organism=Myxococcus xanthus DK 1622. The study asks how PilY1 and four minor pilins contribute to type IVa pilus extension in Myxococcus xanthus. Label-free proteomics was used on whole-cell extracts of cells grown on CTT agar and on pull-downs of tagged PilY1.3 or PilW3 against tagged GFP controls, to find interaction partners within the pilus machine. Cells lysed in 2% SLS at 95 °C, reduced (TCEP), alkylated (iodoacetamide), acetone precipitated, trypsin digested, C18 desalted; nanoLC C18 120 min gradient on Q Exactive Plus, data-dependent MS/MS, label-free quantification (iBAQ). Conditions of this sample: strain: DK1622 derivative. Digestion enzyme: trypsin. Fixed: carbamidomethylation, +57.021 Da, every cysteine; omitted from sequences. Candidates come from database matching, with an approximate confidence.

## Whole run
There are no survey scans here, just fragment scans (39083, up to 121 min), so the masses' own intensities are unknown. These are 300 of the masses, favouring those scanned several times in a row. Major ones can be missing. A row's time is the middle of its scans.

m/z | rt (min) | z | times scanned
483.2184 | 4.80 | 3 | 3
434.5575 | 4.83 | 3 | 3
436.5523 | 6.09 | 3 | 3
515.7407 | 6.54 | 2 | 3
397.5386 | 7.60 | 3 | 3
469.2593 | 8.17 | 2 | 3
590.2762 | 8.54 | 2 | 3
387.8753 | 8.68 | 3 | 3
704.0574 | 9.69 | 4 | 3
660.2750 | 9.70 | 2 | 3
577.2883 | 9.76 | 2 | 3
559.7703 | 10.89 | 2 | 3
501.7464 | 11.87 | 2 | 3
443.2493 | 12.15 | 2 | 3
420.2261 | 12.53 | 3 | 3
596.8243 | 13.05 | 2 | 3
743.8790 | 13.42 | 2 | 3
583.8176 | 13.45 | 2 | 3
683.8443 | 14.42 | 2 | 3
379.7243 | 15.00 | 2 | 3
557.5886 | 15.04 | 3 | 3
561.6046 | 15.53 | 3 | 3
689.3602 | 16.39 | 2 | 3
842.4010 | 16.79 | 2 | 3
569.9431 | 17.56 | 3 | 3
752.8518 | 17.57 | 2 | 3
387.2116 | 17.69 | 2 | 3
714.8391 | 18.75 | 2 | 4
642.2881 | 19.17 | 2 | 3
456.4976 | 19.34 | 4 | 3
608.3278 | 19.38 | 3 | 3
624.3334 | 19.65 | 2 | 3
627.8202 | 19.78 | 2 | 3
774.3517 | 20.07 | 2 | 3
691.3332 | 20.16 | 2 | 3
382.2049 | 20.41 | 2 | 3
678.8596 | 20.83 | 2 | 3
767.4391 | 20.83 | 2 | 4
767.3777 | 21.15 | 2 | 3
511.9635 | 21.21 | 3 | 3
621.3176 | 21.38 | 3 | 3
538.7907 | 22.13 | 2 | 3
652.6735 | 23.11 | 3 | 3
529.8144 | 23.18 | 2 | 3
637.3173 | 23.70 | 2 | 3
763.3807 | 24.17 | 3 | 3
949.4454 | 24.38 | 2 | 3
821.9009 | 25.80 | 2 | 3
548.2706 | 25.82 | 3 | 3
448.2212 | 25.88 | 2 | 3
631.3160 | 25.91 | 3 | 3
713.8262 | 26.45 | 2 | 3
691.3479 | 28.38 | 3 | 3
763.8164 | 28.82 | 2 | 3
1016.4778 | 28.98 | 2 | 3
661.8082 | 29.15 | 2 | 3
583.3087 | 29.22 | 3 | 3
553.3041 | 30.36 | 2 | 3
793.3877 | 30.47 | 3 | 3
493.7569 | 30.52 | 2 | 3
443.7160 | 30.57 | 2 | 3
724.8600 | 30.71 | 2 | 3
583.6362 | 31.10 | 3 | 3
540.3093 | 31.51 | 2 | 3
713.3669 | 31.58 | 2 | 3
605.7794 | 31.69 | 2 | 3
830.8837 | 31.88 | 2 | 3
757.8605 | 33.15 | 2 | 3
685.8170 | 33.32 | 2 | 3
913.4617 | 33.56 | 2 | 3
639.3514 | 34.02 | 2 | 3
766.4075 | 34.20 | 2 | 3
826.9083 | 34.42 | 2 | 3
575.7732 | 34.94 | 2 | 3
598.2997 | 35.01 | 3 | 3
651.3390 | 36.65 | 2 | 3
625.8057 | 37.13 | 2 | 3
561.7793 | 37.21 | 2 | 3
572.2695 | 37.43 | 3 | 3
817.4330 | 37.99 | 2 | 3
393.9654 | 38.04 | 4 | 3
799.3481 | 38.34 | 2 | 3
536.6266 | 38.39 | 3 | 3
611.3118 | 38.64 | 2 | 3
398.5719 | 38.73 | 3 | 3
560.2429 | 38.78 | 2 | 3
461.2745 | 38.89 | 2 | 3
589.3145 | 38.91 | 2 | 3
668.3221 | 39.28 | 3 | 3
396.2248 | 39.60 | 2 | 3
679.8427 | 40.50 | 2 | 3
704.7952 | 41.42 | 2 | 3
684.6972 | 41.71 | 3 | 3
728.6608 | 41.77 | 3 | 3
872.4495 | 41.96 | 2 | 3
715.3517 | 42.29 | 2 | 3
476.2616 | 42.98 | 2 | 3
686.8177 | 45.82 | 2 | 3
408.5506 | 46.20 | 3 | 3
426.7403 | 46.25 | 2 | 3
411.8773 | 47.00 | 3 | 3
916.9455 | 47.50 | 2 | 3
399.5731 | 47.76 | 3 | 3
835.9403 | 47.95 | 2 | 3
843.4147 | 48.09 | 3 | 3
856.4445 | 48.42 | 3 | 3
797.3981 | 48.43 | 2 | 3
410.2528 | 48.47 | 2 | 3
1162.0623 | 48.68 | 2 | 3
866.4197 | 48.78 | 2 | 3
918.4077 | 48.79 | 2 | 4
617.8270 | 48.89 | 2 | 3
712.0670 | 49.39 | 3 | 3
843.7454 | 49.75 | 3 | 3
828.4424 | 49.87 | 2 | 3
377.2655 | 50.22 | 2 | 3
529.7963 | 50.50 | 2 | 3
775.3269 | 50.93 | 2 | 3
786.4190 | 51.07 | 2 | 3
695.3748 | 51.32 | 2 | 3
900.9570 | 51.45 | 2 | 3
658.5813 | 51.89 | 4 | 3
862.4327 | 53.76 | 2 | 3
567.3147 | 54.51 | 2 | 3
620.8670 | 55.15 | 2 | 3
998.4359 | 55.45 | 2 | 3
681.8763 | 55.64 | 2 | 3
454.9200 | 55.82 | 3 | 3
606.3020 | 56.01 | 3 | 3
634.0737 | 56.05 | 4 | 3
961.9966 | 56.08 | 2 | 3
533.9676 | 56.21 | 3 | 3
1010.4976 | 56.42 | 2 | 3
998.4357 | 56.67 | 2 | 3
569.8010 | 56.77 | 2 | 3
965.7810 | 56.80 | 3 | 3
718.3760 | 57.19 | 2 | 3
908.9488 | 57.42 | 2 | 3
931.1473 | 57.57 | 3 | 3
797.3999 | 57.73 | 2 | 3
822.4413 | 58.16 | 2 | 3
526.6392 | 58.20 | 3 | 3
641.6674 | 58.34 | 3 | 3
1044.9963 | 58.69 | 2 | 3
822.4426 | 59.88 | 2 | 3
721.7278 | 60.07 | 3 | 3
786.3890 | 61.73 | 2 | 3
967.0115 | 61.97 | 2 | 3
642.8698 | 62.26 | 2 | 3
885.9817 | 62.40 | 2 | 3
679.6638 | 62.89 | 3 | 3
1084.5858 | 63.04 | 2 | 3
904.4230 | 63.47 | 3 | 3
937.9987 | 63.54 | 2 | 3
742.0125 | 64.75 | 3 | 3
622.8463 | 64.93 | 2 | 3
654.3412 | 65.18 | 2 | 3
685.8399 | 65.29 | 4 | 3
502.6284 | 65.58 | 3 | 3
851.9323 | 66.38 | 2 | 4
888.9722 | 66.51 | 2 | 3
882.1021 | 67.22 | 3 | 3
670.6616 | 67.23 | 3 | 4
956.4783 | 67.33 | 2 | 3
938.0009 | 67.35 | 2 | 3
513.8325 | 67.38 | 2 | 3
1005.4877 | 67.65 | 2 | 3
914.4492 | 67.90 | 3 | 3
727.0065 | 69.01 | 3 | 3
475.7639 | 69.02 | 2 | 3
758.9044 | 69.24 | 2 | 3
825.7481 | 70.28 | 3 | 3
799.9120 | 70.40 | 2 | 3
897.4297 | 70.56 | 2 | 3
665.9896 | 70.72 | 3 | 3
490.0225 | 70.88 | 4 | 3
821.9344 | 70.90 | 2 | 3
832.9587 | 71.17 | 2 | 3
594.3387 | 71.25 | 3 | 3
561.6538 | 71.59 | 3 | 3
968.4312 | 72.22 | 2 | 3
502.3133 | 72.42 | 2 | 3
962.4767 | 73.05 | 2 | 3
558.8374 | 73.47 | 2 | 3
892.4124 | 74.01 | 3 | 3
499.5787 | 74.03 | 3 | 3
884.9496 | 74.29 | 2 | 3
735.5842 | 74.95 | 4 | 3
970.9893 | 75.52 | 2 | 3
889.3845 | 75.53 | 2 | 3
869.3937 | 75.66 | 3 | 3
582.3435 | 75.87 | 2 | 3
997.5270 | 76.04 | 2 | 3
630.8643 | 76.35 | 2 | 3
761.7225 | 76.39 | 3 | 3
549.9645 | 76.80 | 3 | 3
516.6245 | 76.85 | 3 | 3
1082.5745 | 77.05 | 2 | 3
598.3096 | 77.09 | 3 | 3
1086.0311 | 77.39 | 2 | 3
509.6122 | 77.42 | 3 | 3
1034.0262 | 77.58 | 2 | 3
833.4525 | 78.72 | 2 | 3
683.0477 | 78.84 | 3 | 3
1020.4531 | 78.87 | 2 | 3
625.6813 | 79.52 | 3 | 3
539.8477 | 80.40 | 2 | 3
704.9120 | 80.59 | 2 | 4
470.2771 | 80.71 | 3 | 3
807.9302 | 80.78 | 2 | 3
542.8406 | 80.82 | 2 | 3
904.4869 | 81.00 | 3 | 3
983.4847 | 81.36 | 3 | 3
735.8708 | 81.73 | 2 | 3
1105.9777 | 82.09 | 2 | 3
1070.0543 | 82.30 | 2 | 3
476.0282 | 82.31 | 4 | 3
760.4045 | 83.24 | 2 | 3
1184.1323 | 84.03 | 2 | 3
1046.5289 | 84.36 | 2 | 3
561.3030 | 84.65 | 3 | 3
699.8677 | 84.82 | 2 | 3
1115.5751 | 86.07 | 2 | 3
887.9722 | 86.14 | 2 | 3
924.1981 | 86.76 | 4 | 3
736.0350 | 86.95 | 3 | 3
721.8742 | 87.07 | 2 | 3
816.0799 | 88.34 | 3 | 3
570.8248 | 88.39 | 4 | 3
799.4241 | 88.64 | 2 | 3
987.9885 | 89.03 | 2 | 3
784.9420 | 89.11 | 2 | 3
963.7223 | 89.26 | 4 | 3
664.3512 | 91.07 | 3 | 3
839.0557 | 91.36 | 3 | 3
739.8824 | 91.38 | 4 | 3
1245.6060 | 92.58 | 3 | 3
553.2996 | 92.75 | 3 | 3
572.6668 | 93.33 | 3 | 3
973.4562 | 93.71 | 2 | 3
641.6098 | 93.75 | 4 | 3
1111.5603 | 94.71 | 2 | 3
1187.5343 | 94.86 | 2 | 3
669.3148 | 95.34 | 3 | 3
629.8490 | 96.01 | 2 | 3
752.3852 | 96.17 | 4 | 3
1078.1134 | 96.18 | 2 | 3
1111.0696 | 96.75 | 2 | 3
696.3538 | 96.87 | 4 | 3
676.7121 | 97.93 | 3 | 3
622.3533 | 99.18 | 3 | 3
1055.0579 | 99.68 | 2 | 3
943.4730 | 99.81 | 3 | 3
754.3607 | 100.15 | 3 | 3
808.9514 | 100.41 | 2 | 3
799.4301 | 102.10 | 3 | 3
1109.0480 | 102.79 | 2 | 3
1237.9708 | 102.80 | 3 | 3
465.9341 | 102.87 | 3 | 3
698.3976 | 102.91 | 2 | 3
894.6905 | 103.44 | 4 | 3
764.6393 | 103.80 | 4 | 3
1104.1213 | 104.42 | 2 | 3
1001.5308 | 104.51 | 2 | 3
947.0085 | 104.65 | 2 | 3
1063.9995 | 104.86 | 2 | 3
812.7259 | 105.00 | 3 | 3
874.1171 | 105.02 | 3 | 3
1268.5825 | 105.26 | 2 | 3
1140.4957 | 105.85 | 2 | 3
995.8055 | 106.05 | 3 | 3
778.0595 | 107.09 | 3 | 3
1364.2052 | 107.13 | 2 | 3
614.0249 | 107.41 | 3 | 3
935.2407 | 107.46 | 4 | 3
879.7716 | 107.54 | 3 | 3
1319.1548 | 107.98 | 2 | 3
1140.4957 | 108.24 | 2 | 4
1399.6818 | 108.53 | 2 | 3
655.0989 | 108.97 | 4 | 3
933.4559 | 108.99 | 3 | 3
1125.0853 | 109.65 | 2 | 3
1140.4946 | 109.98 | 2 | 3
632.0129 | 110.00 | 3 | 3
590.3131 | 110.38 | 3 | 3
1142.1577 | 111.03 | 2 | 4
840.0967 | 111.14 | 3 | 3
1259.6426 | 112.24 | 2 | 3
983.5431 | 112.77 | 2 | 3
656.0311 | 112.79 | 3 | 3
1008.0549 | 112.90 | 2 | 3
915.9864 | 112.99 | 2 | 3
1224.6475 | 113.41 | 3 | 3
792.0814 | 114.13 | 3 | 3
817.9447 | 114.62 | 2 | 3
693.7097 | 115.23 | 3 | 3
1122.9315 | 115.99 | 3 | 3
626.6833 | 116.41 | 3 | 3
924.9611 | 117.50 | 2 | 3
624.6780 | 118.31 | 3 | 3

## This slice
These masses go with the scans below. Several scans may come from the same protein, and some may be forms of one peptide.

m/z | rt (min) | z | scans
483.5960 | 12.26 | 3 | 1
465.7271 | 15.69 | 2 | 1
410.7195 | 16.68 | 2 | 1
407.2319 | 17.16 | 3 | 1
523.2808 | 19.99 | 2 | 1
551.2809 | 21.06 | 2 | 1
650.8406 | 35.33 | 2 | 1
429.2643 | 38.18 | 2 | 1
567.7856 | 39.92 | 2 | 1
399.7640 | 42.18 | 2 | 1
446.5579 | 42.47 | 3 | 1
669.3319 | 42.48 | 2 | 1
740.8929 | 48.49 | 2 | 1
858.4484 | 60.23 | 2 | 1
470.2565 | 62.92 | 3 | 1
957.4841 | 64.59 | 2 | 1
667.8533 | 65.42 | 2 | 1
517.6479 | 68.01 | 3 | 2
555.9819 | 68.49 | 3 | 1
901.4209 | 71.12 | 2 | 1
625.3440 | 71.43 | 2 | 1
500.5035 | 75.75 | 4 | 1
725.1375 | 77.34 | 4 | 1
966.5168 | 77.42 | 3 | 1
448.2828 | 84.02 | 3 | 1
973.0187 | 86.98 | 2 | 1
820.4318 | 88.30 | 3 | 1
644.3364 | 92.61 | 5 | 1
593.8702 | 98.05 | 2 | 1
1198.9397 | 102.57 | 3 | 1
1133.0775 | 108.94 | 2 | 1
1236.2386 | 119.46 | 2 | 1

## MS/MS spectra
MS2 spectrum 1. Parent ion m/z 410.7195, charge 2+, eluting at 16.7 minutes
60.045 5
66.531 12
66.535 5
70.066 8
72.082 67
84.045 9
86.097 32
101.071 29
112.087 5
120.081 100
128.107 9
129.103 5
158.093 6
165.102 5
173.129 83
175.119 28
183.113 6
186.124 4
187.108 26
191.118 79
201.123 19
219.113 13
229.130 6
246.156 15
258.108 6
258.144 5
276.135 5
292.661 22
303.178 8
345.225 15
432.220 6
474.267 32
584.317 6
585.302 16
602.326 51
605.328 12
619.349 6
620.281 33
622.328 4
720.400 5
Ions assigned: 175.119 y1 +R, 246.156 y2 +A, 345.225 y3 +V, 474.267 y4 +E, 602.326 y5 +Q, 219.113 b2 +AF, 158.093 y1-NH3, 229.130 y2-NH3, 584.317 y5-H2O, 585.302 y5-NH3, 292.661 y5-H2O++, 191.118 a2, 258.108 internal-QE, 276.135 internal-FQ, 72.082 Imm-V, 84.045 Imm-E-H2O, 101.071 Imm-Q, 112.087 Imm-R-NH3, 120.081 Imm-F
Candidates:
1. AFQEVAR (99%)

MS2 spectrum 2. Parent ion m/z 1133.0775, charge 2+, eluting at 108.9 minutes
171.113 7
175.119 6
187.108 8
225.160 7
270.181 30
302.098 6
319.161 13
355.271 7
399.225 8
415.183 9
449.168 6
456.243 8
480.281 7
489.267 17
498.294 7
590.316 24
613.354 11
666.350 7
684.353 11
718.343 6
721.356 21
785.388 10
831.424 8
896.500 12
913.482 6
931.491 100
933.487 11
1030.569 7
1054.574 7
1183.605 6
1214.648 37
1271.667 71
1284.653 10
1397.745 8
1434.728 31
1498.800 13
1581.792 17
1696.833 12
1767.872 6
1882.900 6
Ions assigned: 319.161 y3 +GDK, 489.267 y5 +GL, 590.316 y6 +T, 721.356 y7 +M, 931.491 y9 +PL, 1030.569 y10 +V, 1214.648 y12 +PS, 1271.667 y13 +G, 1434.728 y14 +Y, 1581.792 y15 +F, 1696.833 y16 +D, 1767.872 y17 +A, 1882.900 y18 +D, 270.181 b3 +VGL, 498.294 b5 +LD, 684.353 b7 +AD, 831.424 b8 +F, 913.482 y9-H2O, 480.281 b5-H2O, 666.350 b7-H2O, 171.113 internal-GL, 187.108 internal-SV, 302.098 internal-DAD, 399.225 internal-GLLD, 415.183 internal-LDAD, 449.168 internal-DADF
Candidates:
1. VGLLDADFYGPSVPLMTGLGDK (99%)

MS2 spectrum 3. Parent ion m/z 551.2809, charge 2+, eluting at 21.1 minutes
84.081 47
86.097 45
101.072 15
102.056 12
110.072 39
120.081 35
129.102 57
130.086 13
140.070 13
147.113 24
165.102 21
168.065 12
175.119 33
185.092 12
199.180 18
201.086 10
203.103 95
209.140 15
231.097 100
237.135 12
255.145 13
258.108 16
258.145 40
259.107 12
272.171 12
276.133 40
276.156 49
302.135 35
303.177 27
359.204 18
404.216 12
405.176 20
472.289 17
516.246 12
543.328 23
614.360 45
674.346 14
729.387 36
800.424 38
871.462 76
Ions assigned: 175.119 y1 +R, 272.171 y2 +P, 359.204 y3 +S, 472.289 y4 +L, 543.328 y5 +A, 614.360 y6 +A, 729.387 y7 +D, 800.424 y8 +A, 871.462 y9 +A, 231.097 b2 +TE, 302.135 b3 +A, 255.145 y2-NH3, 203.103 a2, 185.092 internal-SP, 201.086 internal-EA, 258.108 internal-AAD, 86.097 Imm-L/I, 102.056 Imm-E
Candidates:
1. TEAADAALSPR (99%)

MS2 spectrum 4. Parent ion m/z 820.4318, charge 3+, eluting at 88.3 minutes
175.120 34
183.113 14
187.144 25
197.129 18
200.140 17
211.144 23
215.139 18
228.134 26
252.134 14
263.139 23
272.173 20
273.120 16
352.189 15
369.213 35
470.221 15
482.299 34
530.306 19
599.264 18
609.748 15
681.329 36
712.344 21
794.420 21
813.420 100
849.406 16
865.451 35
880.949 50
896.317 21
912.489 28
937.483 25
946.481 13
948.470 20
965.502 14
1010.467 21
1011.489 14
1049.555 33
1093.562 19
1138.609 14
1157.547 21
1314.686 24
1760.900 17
Ions assigned: 175.120 y1 +R, 530.306 y4 +QQV, 813.420 y7 +PAD, 912.489 y8 +V, 1049.555 y9 +H, 1760.900 y14, 880.949 y14++, 937.483 y15++ +L, 215.139 b2 +LT, 965.502 b17++, 1093.562 b19++ +QQ, 197.129 b2-H2O, 470.221 b5-NH3, 187.144 a2, 200.140 internal-QV-CO, 211.144 internal-LP, 228.134 internal-QV, 273.120 internal-TGN, 599.264 internal-PWWE, 712.344 internal-PWWEI, 849.406 internal-PWWEIH
Candidates:
1. LTTGNVLPWWEIHVPADQQVR (90%)

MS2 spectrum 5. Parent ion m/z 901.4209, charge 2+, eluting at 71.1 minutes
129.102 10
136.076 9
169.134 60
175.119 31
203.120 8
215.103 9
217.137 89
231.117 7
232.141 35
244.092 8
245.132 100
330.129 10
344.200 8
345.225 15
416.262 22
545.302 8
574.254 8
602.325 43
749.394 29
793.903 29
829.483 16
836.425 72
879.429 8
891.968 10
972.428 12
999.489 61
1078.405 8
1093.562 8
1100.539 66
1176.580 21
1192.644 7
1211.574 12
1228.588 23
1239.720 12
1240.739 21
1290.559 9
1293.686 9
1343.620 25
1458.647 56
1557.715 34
Ions assigned: 175.119 y1 +R, 232.141 y2 +G, 345.225 y3 +L, 416.262 y4 +A, 545.302 y5 +E, 602.325 y6 +G, 749.394 y7 +F, 836.425 y8 +S, 999.489 y9 +Y, 1100.539 y10 +T, 1228.588 y11 +Q, 1343.620 y12 +D, 1458.647 y13 +D, 1557.715 y14 +V, 245.132 b2 +LM, 344.200 b3 +V, 574.254 b5 +DD, 1211.574 y11-NH3, 217.137 a2, 203.120 internal-MV-CO, 215.103 internal-VD, 231.117 internal-MV, 244.092 internal-DQ, 330.129 internal-VDD, 136.076 Imm-Y
Candidates:
1. LMVDDQTYSFGEALGR (90%)

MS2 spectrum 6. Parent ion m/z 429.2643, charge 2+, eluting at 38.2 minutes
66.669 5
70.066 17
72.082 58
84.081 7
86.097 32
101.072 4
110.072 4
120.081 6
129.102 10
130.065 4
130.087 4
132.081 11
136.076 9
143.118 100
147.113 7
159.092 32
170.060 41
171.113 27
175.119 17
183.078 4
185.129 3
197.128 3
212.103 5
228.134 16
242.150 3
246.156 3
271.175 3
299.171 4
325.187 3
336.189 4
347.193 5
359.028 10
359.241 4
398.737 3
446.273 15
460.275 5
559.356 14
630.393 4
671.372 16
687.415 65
Ions assigned: 175.119 y1 +R, 246.156 y2 +A, 359.241 y3 +L, 446.273 y4 +S, 559.356 y5 +L, 630.393 y6 +A, 687.415 y7 +G, 171.113 b2 +AV, 228.134 b3 +G, 299.171 b4 +A, 271.175 y5-H2O++, 143.118 a2, 185.129 internal-AL, 242.150 internal-GAL, 72.082 Imm-V, 86.097 Imm-L/I
Candidates:
1. AVGALSLAR (99%)

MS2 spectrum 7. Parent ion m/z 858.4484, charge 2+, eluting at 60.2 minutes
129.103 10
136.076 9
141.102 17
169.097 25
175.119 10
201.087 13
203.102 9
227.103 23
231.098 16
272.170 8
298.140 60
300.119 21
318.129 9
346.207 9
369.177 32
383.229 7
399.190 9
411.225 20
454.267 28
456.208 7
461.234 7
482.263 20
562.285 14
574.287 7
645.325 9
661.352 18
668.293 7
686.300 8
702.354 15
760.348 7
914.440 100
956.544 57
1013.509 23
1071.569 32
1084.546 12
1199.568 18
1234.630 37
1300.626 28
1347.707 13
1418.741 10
Ions assigned: 346.207 y3 +AQK, 461.234 y4 +D, 562.285 y5 +T, 661.352 y6 +V, 956.544 y9 +PVV, 1071.569 y10 +D, 1234.630 y11 +Y, 1347.707 y12 +L, 1418.741 y13 +A, 169.097 b2 +AP, 298.140 b3 +E, 369.177 b4 +A, 482.263 b5 +L, 645.325 b6 +Y, 760.348 b7 +D, 129.103 y1-H2O, 141.102 a2, 454.267 a5, 201.087 internal-EA, 227.103 internal-PE, 411.225 internal-PEAL, 574.287 internal-PEALY, 136.076 Imm-Y
Candidates:
1. APEALYDPVVVTDAQK (99%)

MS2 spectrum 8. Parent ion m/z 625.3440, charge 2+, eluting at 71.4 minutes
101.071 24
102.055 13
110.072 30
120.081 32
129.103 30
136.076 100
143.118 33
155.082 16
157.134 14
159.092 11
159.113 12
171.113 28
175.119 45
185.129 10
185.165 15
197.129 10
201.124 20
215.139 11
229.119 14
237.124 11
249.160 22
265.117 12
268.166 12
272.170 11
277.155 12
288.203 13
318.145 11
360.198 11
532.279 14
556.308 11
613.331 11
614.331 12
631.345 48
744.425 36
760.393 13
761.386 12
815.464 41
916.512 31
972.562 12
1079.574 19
Ions assigned: 175.119 y1 +R, 288.203 y2 +L, 631.345 y5 +VDE, 744.425 y6 +L, 815.464 y7 +A, 916.512 y8 +T, 1079.574 y9 +Y, 171.113 b2 +VA, 613.331 y5-H2O, 143.118 a2, 157.134 internal-AL-CO, 185.129 internal-AL, 237.124 internal-YT-CO, 265.117 internal-YT, 102.055 Imm-E, 136.076 Imm-Y
Candidates:
1. VAYTALVDELR (99%)

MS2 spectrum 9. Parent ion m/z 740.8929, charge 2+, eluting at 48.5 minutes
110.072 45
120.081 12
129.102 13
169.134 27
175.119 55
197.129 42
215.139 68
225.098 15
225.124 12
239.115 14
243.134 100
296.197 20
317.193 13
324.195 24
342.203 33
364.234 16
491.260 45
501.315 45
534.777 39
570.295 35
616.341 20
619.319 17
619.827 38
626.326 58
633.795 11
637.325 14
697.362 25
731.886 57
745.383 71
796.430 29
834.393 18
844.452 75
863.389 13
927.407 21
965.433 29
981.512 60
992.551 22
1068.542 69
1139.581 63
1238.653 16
Ions assigned: 175.119 y1 +R, 317.193 y3 +AA, 501.315 y5 +AL, 616.341 y6 +D, 745.383 y7 +E, 844.452 y8 +V, 981.512 y9 +H, 491.260 y9++, 1068.542 y10 +S, 534.777 y10++, 1139.581 y11 +A, 570.295 y11++, 1238.653 y12 +V, 619.827 y12++, 243.134 b2 +EL, 342.203 b3 +V, 637.325 b6 +ASH, 225.124 b2-H2O, 324.195 b3-H2O, 619.319 b6-H2O, 215.139 a2, 731.886 p-H2O++, 225.098 internal-SH, 110.072 Imm-H
Candidates:
1. ELVASHVEDALAAR (99%)

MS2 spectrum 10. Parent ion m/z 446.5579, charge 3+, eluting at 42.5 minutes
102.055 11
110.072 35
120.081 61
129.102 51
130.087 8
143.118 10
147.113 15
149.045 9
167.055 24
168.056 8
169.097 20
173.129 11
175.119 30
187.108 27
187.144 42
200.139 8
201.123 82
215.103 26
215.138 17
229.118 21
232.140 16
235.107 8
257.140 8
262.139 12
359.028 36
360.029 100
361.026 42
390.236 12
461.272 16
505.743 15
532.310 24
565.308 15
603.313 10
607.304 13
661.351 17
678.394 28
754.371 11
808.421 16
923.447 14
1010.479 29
Ions assigned: 147.113 y1 +K, 262.139 y2 +D, 390.236 y3 +K, 461.272 y4 +A, 532.310 y5 +A, 661.351 y6 +E, 808.421 y7 +F, 923.447 y8 +D, 1010.479 y9 +S, 505.743 y9++, 215.103 b2 +VD, 129.102 y1-H2O, 130.087 y1-NH3, 187.108 a2, 102.055 Imm-E, 120.081 Imm-F
Candidates:
1. VDLSDFEAAKDK (99%)

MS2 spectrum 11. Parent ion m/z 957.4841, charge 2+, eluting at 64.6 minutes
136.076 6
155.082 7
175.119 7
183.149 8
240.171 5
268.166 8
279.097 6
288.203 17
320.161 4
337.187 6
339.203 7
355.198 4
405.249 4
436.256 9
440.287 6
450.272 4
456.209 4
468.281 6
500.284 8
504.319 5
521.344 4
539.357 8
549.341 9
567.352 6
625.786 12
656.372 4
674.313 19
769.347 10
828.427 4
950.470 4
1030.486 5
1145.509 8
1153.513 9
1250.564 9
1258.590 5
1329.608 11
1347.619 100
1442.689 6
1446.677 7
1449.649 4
Ions assigned: 175.119 y1 +R, 769.347 y7, 1153.513 y11, 1250.564 y12 +P, 625.786 y12++, 1347.619 y13 +P, 674.313 y13++, 1446.677 y14 +V, 155.082 b2 +GP, 268.166 b3 +L, 355.198 b4 +S, 468.281 b5 +L, 567.352 b6 +V, 1329.608 y13-H2O, 337.187 b4-H2O, 450.272 b5-H2O, 549.341 b6-H2O, 240.171 a3, 440.287 a5, 539.357 a6, 456.209 internal-PATDA, 136.076 Imm-Y
Candidates:
1. GPLSLVPPPATDAGESSYR (99%)
Likely interfering peptide: YDETFIDSDGDGVPDIR (2+, m/z 957.42): 279.097 b2, 288.203 y2, 500.284 y4, 656.372 y6, 828.427 y8, 1030.486 y10, 1145.509 y11, 1258.590 y12

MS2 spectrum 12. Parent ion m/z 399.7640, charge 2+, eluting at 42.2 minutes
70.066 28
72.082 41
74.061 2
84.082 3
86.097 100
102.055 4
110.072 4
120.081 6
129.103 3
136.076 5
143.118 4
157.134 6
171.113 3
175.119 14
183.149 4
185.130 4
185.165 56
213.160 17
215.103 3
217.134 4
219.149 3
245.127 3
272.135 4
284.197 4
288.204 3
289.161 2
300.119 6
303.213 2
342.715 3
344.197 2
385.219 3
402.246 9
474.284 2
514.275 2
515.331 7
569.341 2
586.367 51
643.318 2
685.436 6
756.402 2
Ions assigned: 175.119 y1 +R, 289.161 y2 +N, 402.246 y3 +L, 515.331 y4 +I, 586.367 y5 +A, 685.436 y6 +V, 213.160 b2 +LV, 284.197 b3 +A, 272.135 y2-NH3, 385.219 y3-NH3, 569.341 y5-NH3, 185.165 a2, 143.118 internal-VA-CO, 157.134 internal-AI-CO, 171.113 internal-VA, 185.130 internal-AI, 72.082 Imm-V, 86.097 Imm-L/I
Candidates:
1. LVAILNR (99%)

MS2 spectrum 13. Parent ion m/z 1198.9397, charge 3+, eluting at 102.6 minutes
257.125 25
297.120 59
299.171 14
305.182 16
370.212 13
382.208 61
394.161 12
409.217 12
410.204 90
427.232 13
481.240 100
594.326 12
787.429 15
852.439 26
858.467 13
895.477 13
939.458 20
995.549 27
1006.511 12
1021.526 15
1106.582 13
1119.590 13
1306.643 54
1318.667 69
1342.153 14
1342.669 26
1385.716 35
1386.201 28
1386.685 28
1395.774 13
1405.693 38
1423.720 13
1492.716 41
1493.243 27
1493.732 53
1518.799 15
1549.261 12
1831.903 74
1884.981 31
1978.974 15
Ions assigned: 787.429 y8, 858.467 y9 +A, 1106.582 y11 +TF, 1318.667 y13 +PD, 1405.693 y14 +S, 1492.716 y15 +S, 1831.903 y18 +PEL, 1978.974 y19 +F, 1342.153 y26++, 1549.261 y30++, 257.125 b3 +QGA, 427.232 b5 +GL, 297.120 b4-NH3, 409.217 b5-H2O, 410.204 b5-NH3, 481.240 b6-NH3, 594.326 b7-NH3, 299.171 internal-GAGL, 1493.732 y15 iso1
Candidates:
1. QGAGLALDVSPSQLHAAFPELSSPDTFAAANEALAK (90%)

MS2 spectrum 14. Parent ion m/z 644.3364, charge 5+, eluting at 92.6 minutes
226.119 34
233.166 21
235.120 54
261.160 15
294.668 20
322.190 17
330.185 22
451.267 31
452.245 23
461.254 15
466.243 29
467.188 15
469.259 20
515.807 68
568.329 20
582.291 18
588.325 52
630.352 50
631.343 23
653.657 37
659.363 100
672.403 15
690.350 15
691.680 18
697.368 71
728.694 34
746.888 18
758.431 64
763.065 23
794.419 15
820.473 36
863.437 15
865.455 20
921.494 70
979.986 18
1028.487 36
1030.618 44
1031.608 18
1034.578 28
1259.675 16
Ions assigned: 451.267 y3 +YLR, 588.325 y4 +H, 294.668 y4++, 659.363 y5 +A, 330.185 y5++, 758.431 y6 +V, 921.494 y7 +Y, 461.254 y7++, 1034.578 y8 +L, 630.352 y10++ +PQ, 863.437 y14++, 763.065 y19+++, 322.190 b3 +HAL, 469.259 b4 +F, 568.329 b5 +V, 697.368 b6 +E, 794.419 b7 +P, 466.243 b8++ +H, 690.350 b12++, 746.888 b13++ +L, 582.291 b15+++ +HD, 979.986 b17++ +VD, 653.657 b17+++, 728.694 b19+++ +PQ, 226.119 internal-PQ, 233.166 internal-LF-CO, 235.120 internal-PH, 261.160 internal-LF, 467.188 internal-HDVD
Candidates:
1. HALFVEPHPGFFLHDVDPQLYVAHYLR (99%)

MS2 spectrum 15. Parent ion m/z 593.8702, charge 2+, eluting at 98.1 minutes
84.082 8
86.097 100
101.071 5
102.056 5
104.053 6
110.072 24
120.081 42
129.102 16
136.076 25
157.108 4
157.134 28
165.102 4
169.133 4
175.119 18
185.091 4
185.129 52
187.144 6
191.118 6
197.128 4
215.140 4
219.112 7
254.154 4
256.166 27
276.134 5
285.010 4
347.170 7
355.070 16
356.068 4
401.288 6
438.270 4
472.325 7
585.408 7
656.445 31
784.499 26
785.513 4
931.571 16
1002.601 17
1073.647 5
Ions assigned: 175.119 y1 +R, 401.288 y3 +LL, 472.325 y4 +A, 585.408 y5 +L, 656.445 y6 +A, 784.499 y7 +Q, 931.571 y8 +F, 1002.601 y9 +A, 1073.647 y10 +A, 185.129 b2 +LA, 256.166 b3 +A, 157.108 y1-H2O, 157.134 a2, 191.118 internal-AF-CO, 219.112 internal-AF, 276.134 internal-FQ, 347.170 internal-AFQ, 86.097 Imm-L/I, 101.071 Imm-Q, 120.081 Imm-F
Candidates:
1. LAAFQALALLR (99%)

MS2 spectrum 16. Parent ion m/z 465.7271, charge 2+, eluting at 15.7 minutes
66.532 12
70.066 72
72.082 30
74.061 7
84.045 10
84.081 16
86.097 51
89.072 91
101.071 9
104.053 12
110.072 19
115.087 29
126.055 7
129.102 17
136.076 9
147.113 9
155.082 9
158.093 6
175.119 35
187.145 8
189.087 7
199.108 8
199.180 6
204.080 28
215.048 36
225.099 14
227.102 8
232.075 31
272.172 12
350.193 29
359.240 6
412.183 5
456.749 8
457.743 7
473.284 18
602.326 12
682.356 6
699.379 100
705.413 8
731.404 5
Ions assigned: 175.119 y1 +R, 359.240 y3 +AL, 473.284 y4 +N, 602.326 y5 +E, 699.379 y6 +P, 350.193 y6++, 232.075 b2 +AC, 158.093 y1-NH3, 682.356 y6-NH3, 204.080 a2, 199.108 internal-PE-CO, 227.102 internal-PE, 412.183 internal-PENA, 70.066 Imm-P, 84.045 Imm-E-H2O, 86.097 Imm-L/I
Candidates:
1. ACPENALR (99%)

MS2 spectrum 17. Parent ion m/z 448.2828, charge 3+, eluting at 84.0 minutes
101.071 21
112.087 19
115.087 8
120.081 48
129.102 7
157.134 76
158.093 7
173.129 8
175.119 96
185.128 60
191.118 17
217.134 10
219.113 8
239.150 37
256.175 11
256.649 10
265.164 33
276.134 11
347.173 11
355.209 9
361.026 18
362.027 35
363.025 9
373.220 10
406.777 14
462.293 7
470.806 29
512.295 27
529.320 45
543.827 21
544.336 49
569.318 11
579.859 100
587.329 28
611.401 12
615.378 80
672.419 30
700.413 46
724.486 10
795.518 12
Ions assigned: 175.119 y1 +R, 406.777 y7++, 470.806 y8++ +Q, 544.336 y9++ +F, 579.859 y10++ +A, 615.378 y11++ +A, 185.128 b2 +LA, 158.093 y1-NH3, 611.401 y5-NH3, 724.486 y6-NH3, 795.518 y7-NH3, 462.293 y8-NH3++, 157.134 a2, 191.118 internal-AF-CO, 219.113 internal-AF, 276.134 internal-FQ, 347.173 internal-AFQ, 101.071 Imm-Q, 112.087 Imm-R-NH3, 120.081 Imm-F
Candidates:
1. LAAFQALALLRR (99%)

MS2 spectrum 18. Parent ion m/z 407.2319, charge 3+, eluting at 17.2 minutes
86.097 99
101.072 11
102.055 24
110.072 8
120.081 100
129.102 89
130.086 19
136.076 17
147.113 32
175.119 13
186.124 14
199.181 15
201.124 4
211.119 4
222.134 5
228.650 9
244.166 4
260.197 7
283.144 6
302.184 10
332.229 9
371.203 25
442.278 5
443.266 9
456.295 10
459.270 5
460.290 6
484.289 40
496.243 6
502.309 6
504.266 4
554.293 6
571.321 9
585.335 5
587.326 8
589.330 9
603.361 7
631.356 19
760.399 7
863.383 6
Ions assigned: 147.113 y1 +K, 332.229 y3 +GK, 460.290 y4 +Q, 589.330 y5 +E, 371.203 b3 +VRD, 484.289 b4 +L, 631.356 b5 +F, 760.399 b6 +E, 129.102 y1-H2O, 130.086 y1-NH3, 442.278 y4-H2O, 443.266 y4-NH3, 222.134 y4-NH3++, 571.321 y5-H2O, 120.081 b2-NH3++, 456.295 a4, 603.361 a5, 186.124 internal-GK, 86.097 Imm-L/I, 101.072 Imm-Q, 102.055 Imm-E
Candidates:
1. VRDLFEQGKK (99%)

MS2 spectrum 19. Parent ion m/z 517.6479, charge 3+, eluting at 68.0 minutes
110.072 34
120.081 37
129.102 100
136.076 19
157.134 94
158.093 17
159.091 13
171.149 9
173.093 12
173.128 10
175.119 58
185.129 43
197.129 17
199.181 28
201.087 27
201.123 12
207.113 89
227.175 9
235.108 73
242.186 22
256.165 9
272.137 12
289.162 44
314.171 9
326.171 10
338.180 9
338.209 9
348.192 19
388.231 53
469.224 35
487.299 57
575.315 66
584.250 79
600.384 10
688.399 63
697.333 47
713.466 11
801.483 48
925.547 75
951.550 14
Ions assigned: 175.119 y1 +R, 289.162 y3 +GG, 388.231 y4 +V, 487.299 y5 +V, 600.384 y6 +I, 713.466 y7 +L, 925.547 y9 +PD, 185.129 b2 +AL, 256.165 b3 +A, 951.550 b9, 158.093 y1-NH3, 272.137 y3-NH3, 157.134 a2, 314.171 internal-LAE, 326.171 internal-PDL
Candidates:
1. ALAELKPDLIVVGGR (99%)

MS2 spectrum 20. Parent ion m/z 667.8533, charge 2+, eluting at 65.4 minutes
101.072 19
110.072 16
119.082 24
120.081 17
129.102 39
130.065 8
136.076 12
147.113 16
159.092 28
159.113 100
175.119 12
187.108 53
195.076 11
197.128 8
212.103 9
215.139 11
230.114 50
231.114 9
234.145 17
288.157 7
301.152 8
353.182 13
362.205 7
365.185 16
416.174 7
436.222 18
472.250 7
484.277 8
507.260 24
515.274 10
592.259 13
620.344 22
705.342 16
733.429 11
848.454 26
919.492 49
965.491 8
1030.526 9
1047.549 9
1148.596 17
Ions assigned: 147.113 y1 +K, 234.145 y2 +S, 365.185 y3 +M, 436.222 y4 +A, 507.260 y5 +A, 620.344 y6 +L, 733.429 y7 +I, 848.454 y8 +D, 919.492 y9 +A, 1047.549 y10 +Q, 1148.596 y11 +T, 187.108 b2 +SV, 288.157 b3 +T, 129.102 y1-H2O, 1030.526 y10-NH3, 515.274 y10-H2O++, 159.113 a2, 212.103 internal-TQ-H2O, 230.114 internal-TQ, 301.152 internal-TQA, 101.072 Imm-Q
Candidates:
1. SVTQADILAAMSK (99%)

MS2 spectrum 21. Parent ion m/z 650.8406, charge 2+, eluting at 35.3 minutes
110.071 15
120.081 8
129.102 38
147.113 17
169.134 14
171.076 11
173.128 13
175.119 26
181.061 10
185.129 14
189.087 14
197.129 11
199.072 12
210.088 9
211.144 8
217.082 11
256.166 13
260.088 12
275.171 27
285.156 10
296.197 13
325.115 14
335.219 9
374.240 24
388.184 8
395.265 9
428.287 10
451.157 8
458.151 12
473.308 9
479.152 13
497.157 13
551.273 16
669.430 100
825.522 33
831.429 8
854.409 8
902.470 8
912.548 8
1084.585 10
Ions assigned: 147.113 y1 +K, 275.171 y3 +GA, 374.240 y4 +V, 473.308 y5 +V, 669.430 y7 +PV, 335.219 y7++, 825.522 y9 +GV, 912.548 y10 +S, 217.082 b2 +ES, 129.102 y1-H2O, 199.072 b2-H2O, 458.151 b5-H2O, 189.087 a2, 169.134 internal-VP-CO, 197.129 internal-VP, 256.166 internal-VVG, 260.088 internal-SGD, 296.197 internal-VPV, 395.265 internal-VPVV
Candidates:
1. ESGDSGVPVVVGAK (99%)

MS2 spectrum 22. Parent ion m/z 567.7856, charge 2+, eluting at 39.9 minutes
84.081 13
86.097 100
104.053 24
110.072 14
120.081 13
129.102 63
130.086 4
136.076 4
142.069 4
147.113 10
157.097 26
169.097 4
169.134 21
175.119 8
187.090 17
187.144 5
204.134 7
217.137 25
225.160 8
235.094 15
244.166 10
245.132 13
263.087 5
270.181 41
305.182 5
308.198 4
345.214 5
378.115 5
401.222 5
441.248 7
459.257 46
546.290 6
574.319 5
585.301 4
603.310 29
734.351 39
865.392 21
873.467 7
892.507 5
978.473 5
Ions assigned: 147.113 y1 +K, 204.134 y2 +G, 305.182 y3 +T, 459.257 y5 +PG, 546.290 y6 +S, 603.310 y7 +G, 734.351 y8 +M, 865.392 y9 +M, 978.473 y10 +L, 157.097 b2 +GV, 270.181 b3 +L, 401.222 b4 +M, 130.086 y1-NH3, 441.248 y5-H2O, 585.301 y7-H2O, 129.102 a2, 217.137 internal-LM-CO, 245.132 internal-LM, 84.081 Imm-K-NH3, 86.097 Imm-L/I, 104.053 Imm-M
Candidates:
1. GVLMMGSPGTGK (99%)
Likely interfering peptide: MMDALASATPK (2+, m/z 568.28): 244.166 y2, 263.087 b2, 345.214 y3, 378.115 b3, 574.319 y6, 873.467 y9

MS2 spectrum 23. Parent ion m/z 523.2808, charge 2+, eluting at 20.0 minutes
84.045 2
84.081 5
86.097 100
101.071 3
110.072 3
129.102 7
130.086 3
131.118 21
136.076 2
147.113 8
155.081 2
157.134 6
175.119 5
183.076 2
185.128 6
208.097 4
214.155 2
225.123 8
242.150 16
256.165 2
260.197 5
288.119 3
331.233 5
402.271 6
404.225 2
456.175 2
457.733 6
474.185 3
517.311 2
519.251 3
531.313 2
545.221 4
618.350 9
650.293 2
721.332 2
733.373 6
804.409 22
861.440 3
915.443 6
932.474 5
Ions assigned: 147.113 y1 +K, 260.197 y2 +L, 331.233 y3 +A, 402.271 y4 +A, 531.313 y5 +E, 618.350 y6 +S, 733.373 y7 +D, 804.409 y8 +A, 932.474 y9 +Q, 242.150 b2 +IQ, 129.102 y1-H2O, 130.086 y1-NH3, 915.443 y9-NH3, 457.733 y9-H2O++, 225.123 b2-NH3, 214.155 a2, 157.134 internal-AL-CO, 185.128 internal-AL, 256.165 internal-AAL, 288.119 internal-SEA, 84.045 Imm-E-H2O, 84.081 Imm-K-NH3, 86.097 Imm-L/I, 101.071 Imm-Q
Candidates:
1. IQADSEAALK (99%)

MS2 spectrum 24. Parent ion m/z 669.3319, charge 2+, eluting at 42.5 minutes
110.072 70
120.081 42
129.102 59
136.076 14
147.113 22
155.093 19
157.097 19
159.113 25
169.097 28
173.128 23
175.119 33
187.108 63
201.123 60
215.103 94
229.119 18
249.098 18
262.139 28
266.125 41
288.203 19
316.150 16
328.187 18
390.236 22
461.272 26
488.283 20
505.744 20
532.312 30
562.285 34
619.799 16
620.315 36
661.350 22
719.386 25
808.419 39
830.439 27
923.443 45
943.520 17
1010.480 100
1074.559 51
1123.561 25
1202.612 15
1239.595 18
Same neutral mass as scan 10, at another charge and at about the same time. The peaks in common include scan 10's y3, y4, y5, y6, y7, y8, y9 and y9++.
Ions assigned: 147.113 y1 +K, 262.139 y2 +D, 390.236 y3 +K, 461.272 y4 +A, 532.312 y5 +A, 661.350 y6 +E, 808.419 y7 +F, 923.443 y8 +D, 1010.480 y9 +S, 505.744 y9++, 1123.561 y10 +L, 562.285 y10++, 619.799 y11++ +D, 215.103 b2 +VD, 328.187 b3 +L, 129.102 y1-H2O, 187.108 a2, 173.128 internal-LS-CO, 201.123 internal-LS, 229.119 internal-DL, 316.150 internal-DLS, 120.081 Imm-F
Candidates:
1. VDLSDFEAAKDK (99%)

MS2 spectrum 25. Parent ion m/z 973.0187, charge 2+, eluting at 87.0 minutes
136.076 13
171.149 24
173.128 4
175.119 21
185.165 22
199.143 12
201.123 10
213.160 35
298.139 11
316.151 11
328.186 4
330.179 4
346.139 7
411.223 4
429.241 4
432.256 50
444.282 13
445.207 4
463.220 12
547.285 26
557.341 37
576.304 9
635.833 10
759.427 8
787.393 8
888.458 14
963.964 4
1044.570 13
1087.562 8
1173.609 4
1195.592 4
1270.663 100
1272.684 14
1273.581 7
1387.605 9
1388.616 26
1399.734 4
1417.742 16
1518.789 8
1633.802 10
Ions assigned: 175.119 y1 +R, 432.256 y4 +GSI, 547.285 y5 +N[Deamidated], 759.427 y7 +LV, 1044.570 y10 +GVE, 1173.609 y11 +E, 1270.663 y12 +P, 635.833 y12++, 1417.742 y13 +F, 1518.789 y14 +T, 1633.802 y15 +D, 213.160 b2 +VL, 1399.734 y13-H2O, 185.165 a2, 173.128 internal-SI-CO, 201.123 internal-SI, 298.139 internal-VDT-H2O, 316.151 internal-VDT, 328.186 internal-LVD, 463.220 internal-VDTF
Candidates:
1. VLVDTFPEGVELVN[Deamidated]GSIR (99%)

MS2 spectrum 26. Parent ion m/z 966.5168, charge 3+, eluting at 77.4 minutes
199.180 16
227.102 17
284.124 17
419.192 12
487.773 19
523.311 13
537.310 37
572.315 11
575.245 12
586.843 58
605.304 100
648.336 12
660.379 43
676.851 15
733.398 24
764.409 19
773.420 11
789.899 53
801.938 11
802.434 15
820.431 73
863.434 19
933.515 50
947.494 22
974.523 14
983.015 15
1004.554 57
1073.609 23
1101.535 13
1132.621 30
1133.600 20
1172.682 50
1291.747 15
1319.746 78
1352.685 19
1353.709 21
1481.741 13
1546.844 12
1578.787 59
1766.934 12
Ions assigned: 605.304 y5, 733.398 y6 +K, 820.431 y7 +S, 933.515 y8 +L, 1004.554 y9 +A, 1132.621 y10 +Q, 648.336 y11++ +Y, 1352.685 y12 +G, 676.851 y12++, 1481.741 y13 +E, 1578.787 y14 +P, 789.899 y14++, 863.434 y15++ +F, 764.409 b6, 487.773 b8++ +PL, 1073.609 b9 +V, 537.310 b9++, 1172.682 b10 +V, 586.843 b10++, 1319.746 b11 +F, 660.379 b11++, 773.420 b13++ +PE, 801.938 b14++ +G, 947.494 b16++ +YQ, 983.015 b17++ +A, 1353.709 b24-NH3++, 199.180 a2, 1291.747 a11, 227.102 internal-PE, 284.124 internal-PEG, 575.245 internal-PEGYQ, 802.434 b14++ iso1
Candidates:
1. LLDEHRPLVVFPEGYQALSKPFGER (99%)

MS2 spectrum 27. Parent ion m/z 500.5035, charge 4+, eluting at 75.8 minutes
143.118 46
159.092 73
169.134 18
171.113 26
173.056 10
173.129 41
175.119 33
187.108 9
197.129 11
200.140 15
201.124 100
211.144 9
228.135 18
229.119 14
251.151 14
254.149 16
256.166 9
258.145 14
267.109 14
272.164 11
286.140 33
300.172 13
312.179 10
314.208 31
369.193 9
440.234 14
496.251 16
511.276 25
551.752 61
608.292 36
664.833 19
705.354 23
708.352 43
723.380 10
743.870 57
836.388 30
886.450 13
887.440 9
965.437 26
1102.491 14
Ions assigned: 175.119 y1 +R, 312.179 y2 +H, 440.234 y3 +Q, 511.276 y4 +A, 705.354 y6 +GH, 836.388 y7 +M, 965.437 y8 +E, 1102.491 y9 +H, 551.752 y9++, 608.292 y10++ +L, 664.833 y11++ +L, 708.352 y12++ +S, 743.870 y13++ +A, 496.251 y13+++, 886.450 y16++ +DGL, 228.135 b3 +GGI, 200.140 a3, 143.118 internal-GI-CO, 171.113 internal-GI, 173.056 internal-DG, 173.129 internal-SL-CO, 201.124 internal-SL, 229.119 internal-ID, 251.151 internal-LH, 267.109 internal-HE, 286.140 internal-GID, 314.208 internal-SLL
Candidates:
1. GGIDGLASLLHEMGHAQHR (99%)

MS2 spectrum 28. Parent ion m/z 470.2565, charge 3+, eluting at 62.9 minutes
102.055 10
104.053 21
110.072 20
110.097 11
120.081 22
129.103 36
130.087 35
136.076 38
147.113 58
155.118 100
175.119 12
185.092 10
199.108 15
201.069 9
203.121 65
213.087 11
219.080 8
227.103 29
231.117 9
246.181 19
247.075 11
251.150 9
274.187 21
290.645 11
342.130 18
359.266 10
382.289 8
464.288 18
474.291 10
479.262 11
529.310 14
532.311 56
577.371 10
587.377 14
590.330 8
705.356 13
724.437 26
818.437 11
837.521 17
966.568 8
Ions assigned: 147.113 y1 +K, 246.181 y2 +V, 359.266 y3 +L, 474.291 y4 +D, 587.377 y5 +I, 724.437 y6 +H, 837.521 y7 +L, 966.568 y8 +E, 532.311 y9++ +P, 231.117 b2 +VM, 129.103 y1-H2O, 130.087 y1-NH3, 203.121 a2, 185.092 internal-DP-CO, 199.108 internal-PE-CO, 213.087 internal-DP, 219.080 internal-MD-CO, 227.103 internal-PE, 247.075 internal-MD, 251.150 internal-LH, 342.130 internal-DPE, 479.262 internal-LHID, 590.330 internal-PELHI, 705.356 internal-PELHID, 102.055 Imm-E, 104.053 Imm-M, 110.072 Imm-H
Candidates:
1. VMDPELHIDLVK (99%)

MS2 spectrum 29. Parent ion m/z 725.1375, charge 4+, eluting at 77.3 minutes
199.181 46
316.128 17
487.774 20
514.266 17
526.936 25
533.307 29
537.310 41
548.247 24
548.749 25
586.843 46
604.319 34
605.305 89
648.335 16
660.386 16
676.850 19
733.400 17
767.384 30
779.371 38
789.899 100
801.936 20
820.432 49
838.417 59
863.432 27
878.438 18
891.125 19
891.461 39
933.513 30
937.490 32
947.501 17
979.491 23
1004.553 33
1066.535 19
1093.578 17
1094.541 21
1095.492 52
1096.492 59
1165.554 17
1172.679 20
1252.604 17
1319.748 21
Same neutral mass as scan 26, in a different charge state and at about the same time. The peaks in common include scan 26's y6, y7, y8, y9, y11++, y12++, y14++ and y15++.
Ions assigned: 605.305 y5, 733.400 y6 +K, 820.432 y7 +S, 933.513 y8 +L, 1004.553 y9 +A, 648.335 y11++ +YQ, 676.850 y12++ +G, 789.899 y14++ +PE, 526.936 y14+++, 863.432 y15++ +F, 891.125 y23+++, 487.774 b8++, 537.310 b9++ +V, 1172.679 b10 +V, 586.843 b10++, 1319.748 b11 +F, 801.936 b14++ +PEG, 947.501 b16++ +YQ, 199.181 a2, 891.461 y23+++ iso1
Candidates:
1. LLDEHRPLVVFPEGYQALSKPFGER (99%)

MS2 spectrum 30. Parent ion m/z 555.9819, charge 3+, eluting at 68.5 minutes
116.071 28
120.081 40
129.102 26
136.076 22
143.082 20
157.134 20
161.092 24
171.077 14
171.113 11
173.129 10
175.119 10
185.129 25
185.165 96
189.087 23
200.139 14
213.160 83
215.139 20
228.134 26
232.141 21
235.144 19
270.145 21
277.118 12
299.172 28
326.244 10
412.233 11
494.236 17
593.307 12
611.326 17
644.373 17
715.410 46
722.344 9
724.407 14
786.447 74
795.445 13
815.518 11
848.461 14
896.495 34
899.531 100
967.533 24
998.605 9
Ions assigned: 412.233 y4, 611.326 y6 +AQ, 724.407 y7 +L, 795.445 y8 +A, 896.495 y9 +T, 967.533 y10 +A, 189.087 b2 +ST, 129.102 y1-H2O, 200.139 y2-H2O, 171.077 b2-H2O, 270.145 b3-H2O, 161.092 a2
Candidates:
1. STVALNLATALAQHGAK (90%)

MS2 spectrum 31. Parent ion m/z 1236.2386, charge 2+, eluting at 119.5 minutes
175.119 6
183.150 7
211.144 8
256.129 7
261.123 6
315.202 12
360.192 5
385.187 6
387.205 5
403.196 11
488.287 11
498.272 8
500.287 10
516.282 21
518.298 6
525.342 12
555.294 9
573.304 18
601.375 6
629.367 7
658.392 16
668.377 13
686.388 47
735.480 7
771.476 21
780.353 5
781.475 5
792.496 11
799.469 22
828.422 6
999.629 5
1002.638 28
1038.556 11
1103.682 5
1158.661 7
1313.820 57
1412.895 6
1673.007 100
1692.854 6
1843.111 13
Ions assigned: 315.202 y3 +PAK, 525.342 y5 +PL, 735.480 y7 +PL, 792.496 y8 +G, 1002.638 y10 +PL, 1103.682 y11 +T, 1313.820 y13 +PL, 1412.895 y14 +V, 1673.007 y16 +PY, 1843.111 y18 +GL, 211.144 b2 +IP, 516.282 b5 +ASF, 629.367 b6 +L, 686.388 b7 +G, 799.469 b8 +L, 1158.661 b11 +PYV, 498.272 b5-H2O, 668.377 b7-H2O, 183.150 a2, 488.287 a5, 601.375 a6, 658.392 a7, 771.476 a8, 256.129 internal-PAS, 261.123 internal-PY, 360.192 internal-PYV, 403.196 internal-PASF, 573.304 internal-PASFLG
Candidates:
1. IPASFLGLPYVPLTPLGPLPLPAK (99%)

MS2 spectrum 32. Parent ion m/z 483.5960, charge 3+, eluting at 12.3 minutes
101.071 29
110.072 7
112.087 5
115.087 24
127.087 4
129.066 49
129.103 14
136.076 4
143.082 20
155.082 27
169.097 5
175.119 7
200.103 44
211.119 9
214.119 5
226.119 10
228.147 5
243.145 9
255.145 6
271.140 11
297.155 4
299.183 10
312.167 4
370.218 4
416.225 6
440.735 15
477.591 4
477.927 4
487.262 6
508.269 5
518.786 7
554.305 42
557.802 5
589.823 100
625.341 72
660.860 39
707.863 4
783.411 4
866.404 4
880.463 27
Ions assigned: 175.119 y1 +R, 416.225 y4 +SGP, 487.262 y5 +A, 783.411 y8 +PAQ, 880.463 y9 +P, 440.735 y9++, 518.786 y10++ +R, 554.305 y11++ +A, 589.823 y12++ +A, 625.341 y13++ +A, 660.860 y14++ +A, 129.066 b2 +GA, 200.103 b3 +A, 271.140 b4 +A, 255.145 y2-NH3, 312.167 y3-NH3, 101.071 a2, 243.145 a4, 477.591 p-H2O+++, 115.087 internal-AA-CO, 127.087 internal-GP-CO, 143.082 internal-AA, 155.082 internal-GP, 169.097 internal-PA, 214.119 internal-AAA, 228.147 internal-AR, 297.155 internal-PAQ, 299.183 internal-AAR, 370.218 internal-AAAR, 112.087 Imm-R-NH3, 477.927 p-H2O+++ iso1
Candidates:
1. GAAAAARPPAQASGPR (99%)

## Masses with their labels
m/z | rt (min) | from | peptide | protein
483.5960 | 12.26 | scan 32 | GAAAAARPPAQASGPR | Acyltransferase (Q1D566)
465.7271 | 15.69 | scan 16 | ACPENALR | Acyltransferase (Q1D566)
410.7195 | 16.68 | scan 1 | AFQEVAR | Iron-sulfur cluster carrier protein (Q1D5T8)
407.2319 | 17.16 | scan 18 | VRDLFEQGKK | ftsH
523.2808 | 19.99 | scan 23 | IQADSEAALK | Iron-sulfur cluster carrier protein (Q1D5T8)
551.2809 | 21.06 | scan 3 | TEAADAALSPR | Acyltransferase (Q1D566)
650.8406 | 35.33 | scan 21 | ESGDSGVPVVVGAK | Iron-sulfur cluster carrier protein (Q1D5T8)
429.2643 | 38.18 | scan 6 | AVGALSLAR | Acyltransferase (Q1D566)
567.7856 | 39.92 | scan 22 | GVLMMGSPGTGK | ftsH
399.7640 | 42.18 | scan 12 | LVAILNR | Peptidase M3 (Q1DCE6)
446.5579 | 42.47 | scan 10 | VDLSDFEAAKDK | ftsH
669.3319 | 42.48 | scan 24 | VDLSDFEAAKDK | ftsH
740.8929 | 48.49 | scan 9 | ELVASHVEDALAAR | Peptidase M3 (Q1DCE6)
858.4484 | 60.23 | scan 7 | APEALYDPVVVTDAQK | EAL domain protein (Q1D9C4)
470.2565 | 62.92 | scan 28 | VMDPELHIDLVK | Iron-sulfur cluster carrier protein (Q1D5T8)
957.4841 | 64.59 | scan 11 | GPLSLVPPPATDAGESSYR | Acyltransferase (Q1D566)
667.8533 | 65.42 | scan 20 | SVTQADILAAMSK | Iron-sulfur cluster carrier protein (Q1D5T8)
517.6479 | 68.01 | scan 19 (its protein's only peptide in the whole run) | ALAELKPDLIVVGGR | Iron compound ABC transporter, periplasmic iron compound-binding protein (Q1CZN8) (rests on one peptide)
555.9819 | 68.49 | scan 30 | STVALNLATALAQHGAK | Iron-sulfur cluster carrier protein (Q1D5T8)
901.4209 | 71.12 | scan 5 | LMVDDQTYSFGEALGR | Peptidase M3 (Q1DCE6)
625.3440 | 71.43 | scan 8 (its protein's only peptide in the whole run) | VAYTALVDELR | RNA polymerase subunit sigma-70 (A0AAE6FYC4) (rests on one peptide)
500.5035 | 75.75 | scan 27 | GGIDGLASLLHEMGHAQHR | Peptidase M3 (Q1DCE6)
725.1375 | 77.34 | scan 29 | LLDEHRPLVVFPEGYQALSKPFGER | Acyltransferase (Q1D566)
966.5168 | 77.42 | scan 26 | LLDEHRPLVVFPEGYQALSKPFGER | Acyltransferase (Q1D566)
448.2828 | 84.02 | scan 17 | LAAFQALALLRR | Peptidase M3 (Q1DCE6)
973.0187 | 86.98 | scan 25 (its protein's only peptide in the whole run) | VLVDTFPEGVELVN[Deamidated]GSIR | Lipoprotein (Q1D0C9) (rests on one peptide)
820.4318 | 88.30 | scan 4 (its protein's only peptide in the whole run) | LTTGNVLPWWEIHVPADQQVR | Uncharacterized protein (Q1D1Y0) (rests on one peptide)
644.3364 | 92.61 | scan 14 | HALFVEPHPGFFLHDVDPQLYVAHYLR | Peptidase M3 (Q1DCE6)
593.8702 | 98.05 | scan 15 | LAAFQALALLR | Peptidase M3 (Q1DCE6)
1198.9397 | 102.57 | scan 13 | QGAGLALDVSPSQLHAAFPELSSPDTFAAANEALAK | Peptidase M3 (Q1DCE6)
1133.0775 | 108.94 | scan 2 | VGLLDADFYGPSVPLMTGLGDK | Iron-sulfur cluster carrier protein (Q1D5T8)
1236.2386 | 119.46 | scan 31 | IPASFLGLPYVPLTPLGPLPLPAK | Acyltransferase (Q1D566)

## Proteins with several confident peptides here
- Scans 1, 2, 20, 21, 23, 28 and 30: 7 peptides of Iron-sulfur cluster carrier protein (MXAN_3803, Q1D5T8). These scans cover residues 2-26, 57-66, 114-152, 313-326 and 333-339 of its 361 residues.
- Scans 3, 6, 11, 16, 26, 29, 31 and 32: 7 peptides of Acyltransferase (MXAN_4028, Q1D566). These scans cover residues 3-18, 27-37, 242-260, 282-290, 425-457 and 497-520 of its 573 residues.
- Scans 5, 9, 12, 13, 14, 15, 17 and 27: 8 peptides of Peptidase M3 (MXAN_1420, Q1DCE6). These scans cover residues 67-102, 120-133, 147-162, 339-357, 411-422, 452-478 and 541-547 of its 547 residues.
- Scans 10, 18, 22 and 24: 3 peptides of ATP-dependent zinc metalloprotease FtsH (ftsH, Q1D491). These scans cover residues 190-201, 236-245 and 383-394 of its 638 residues.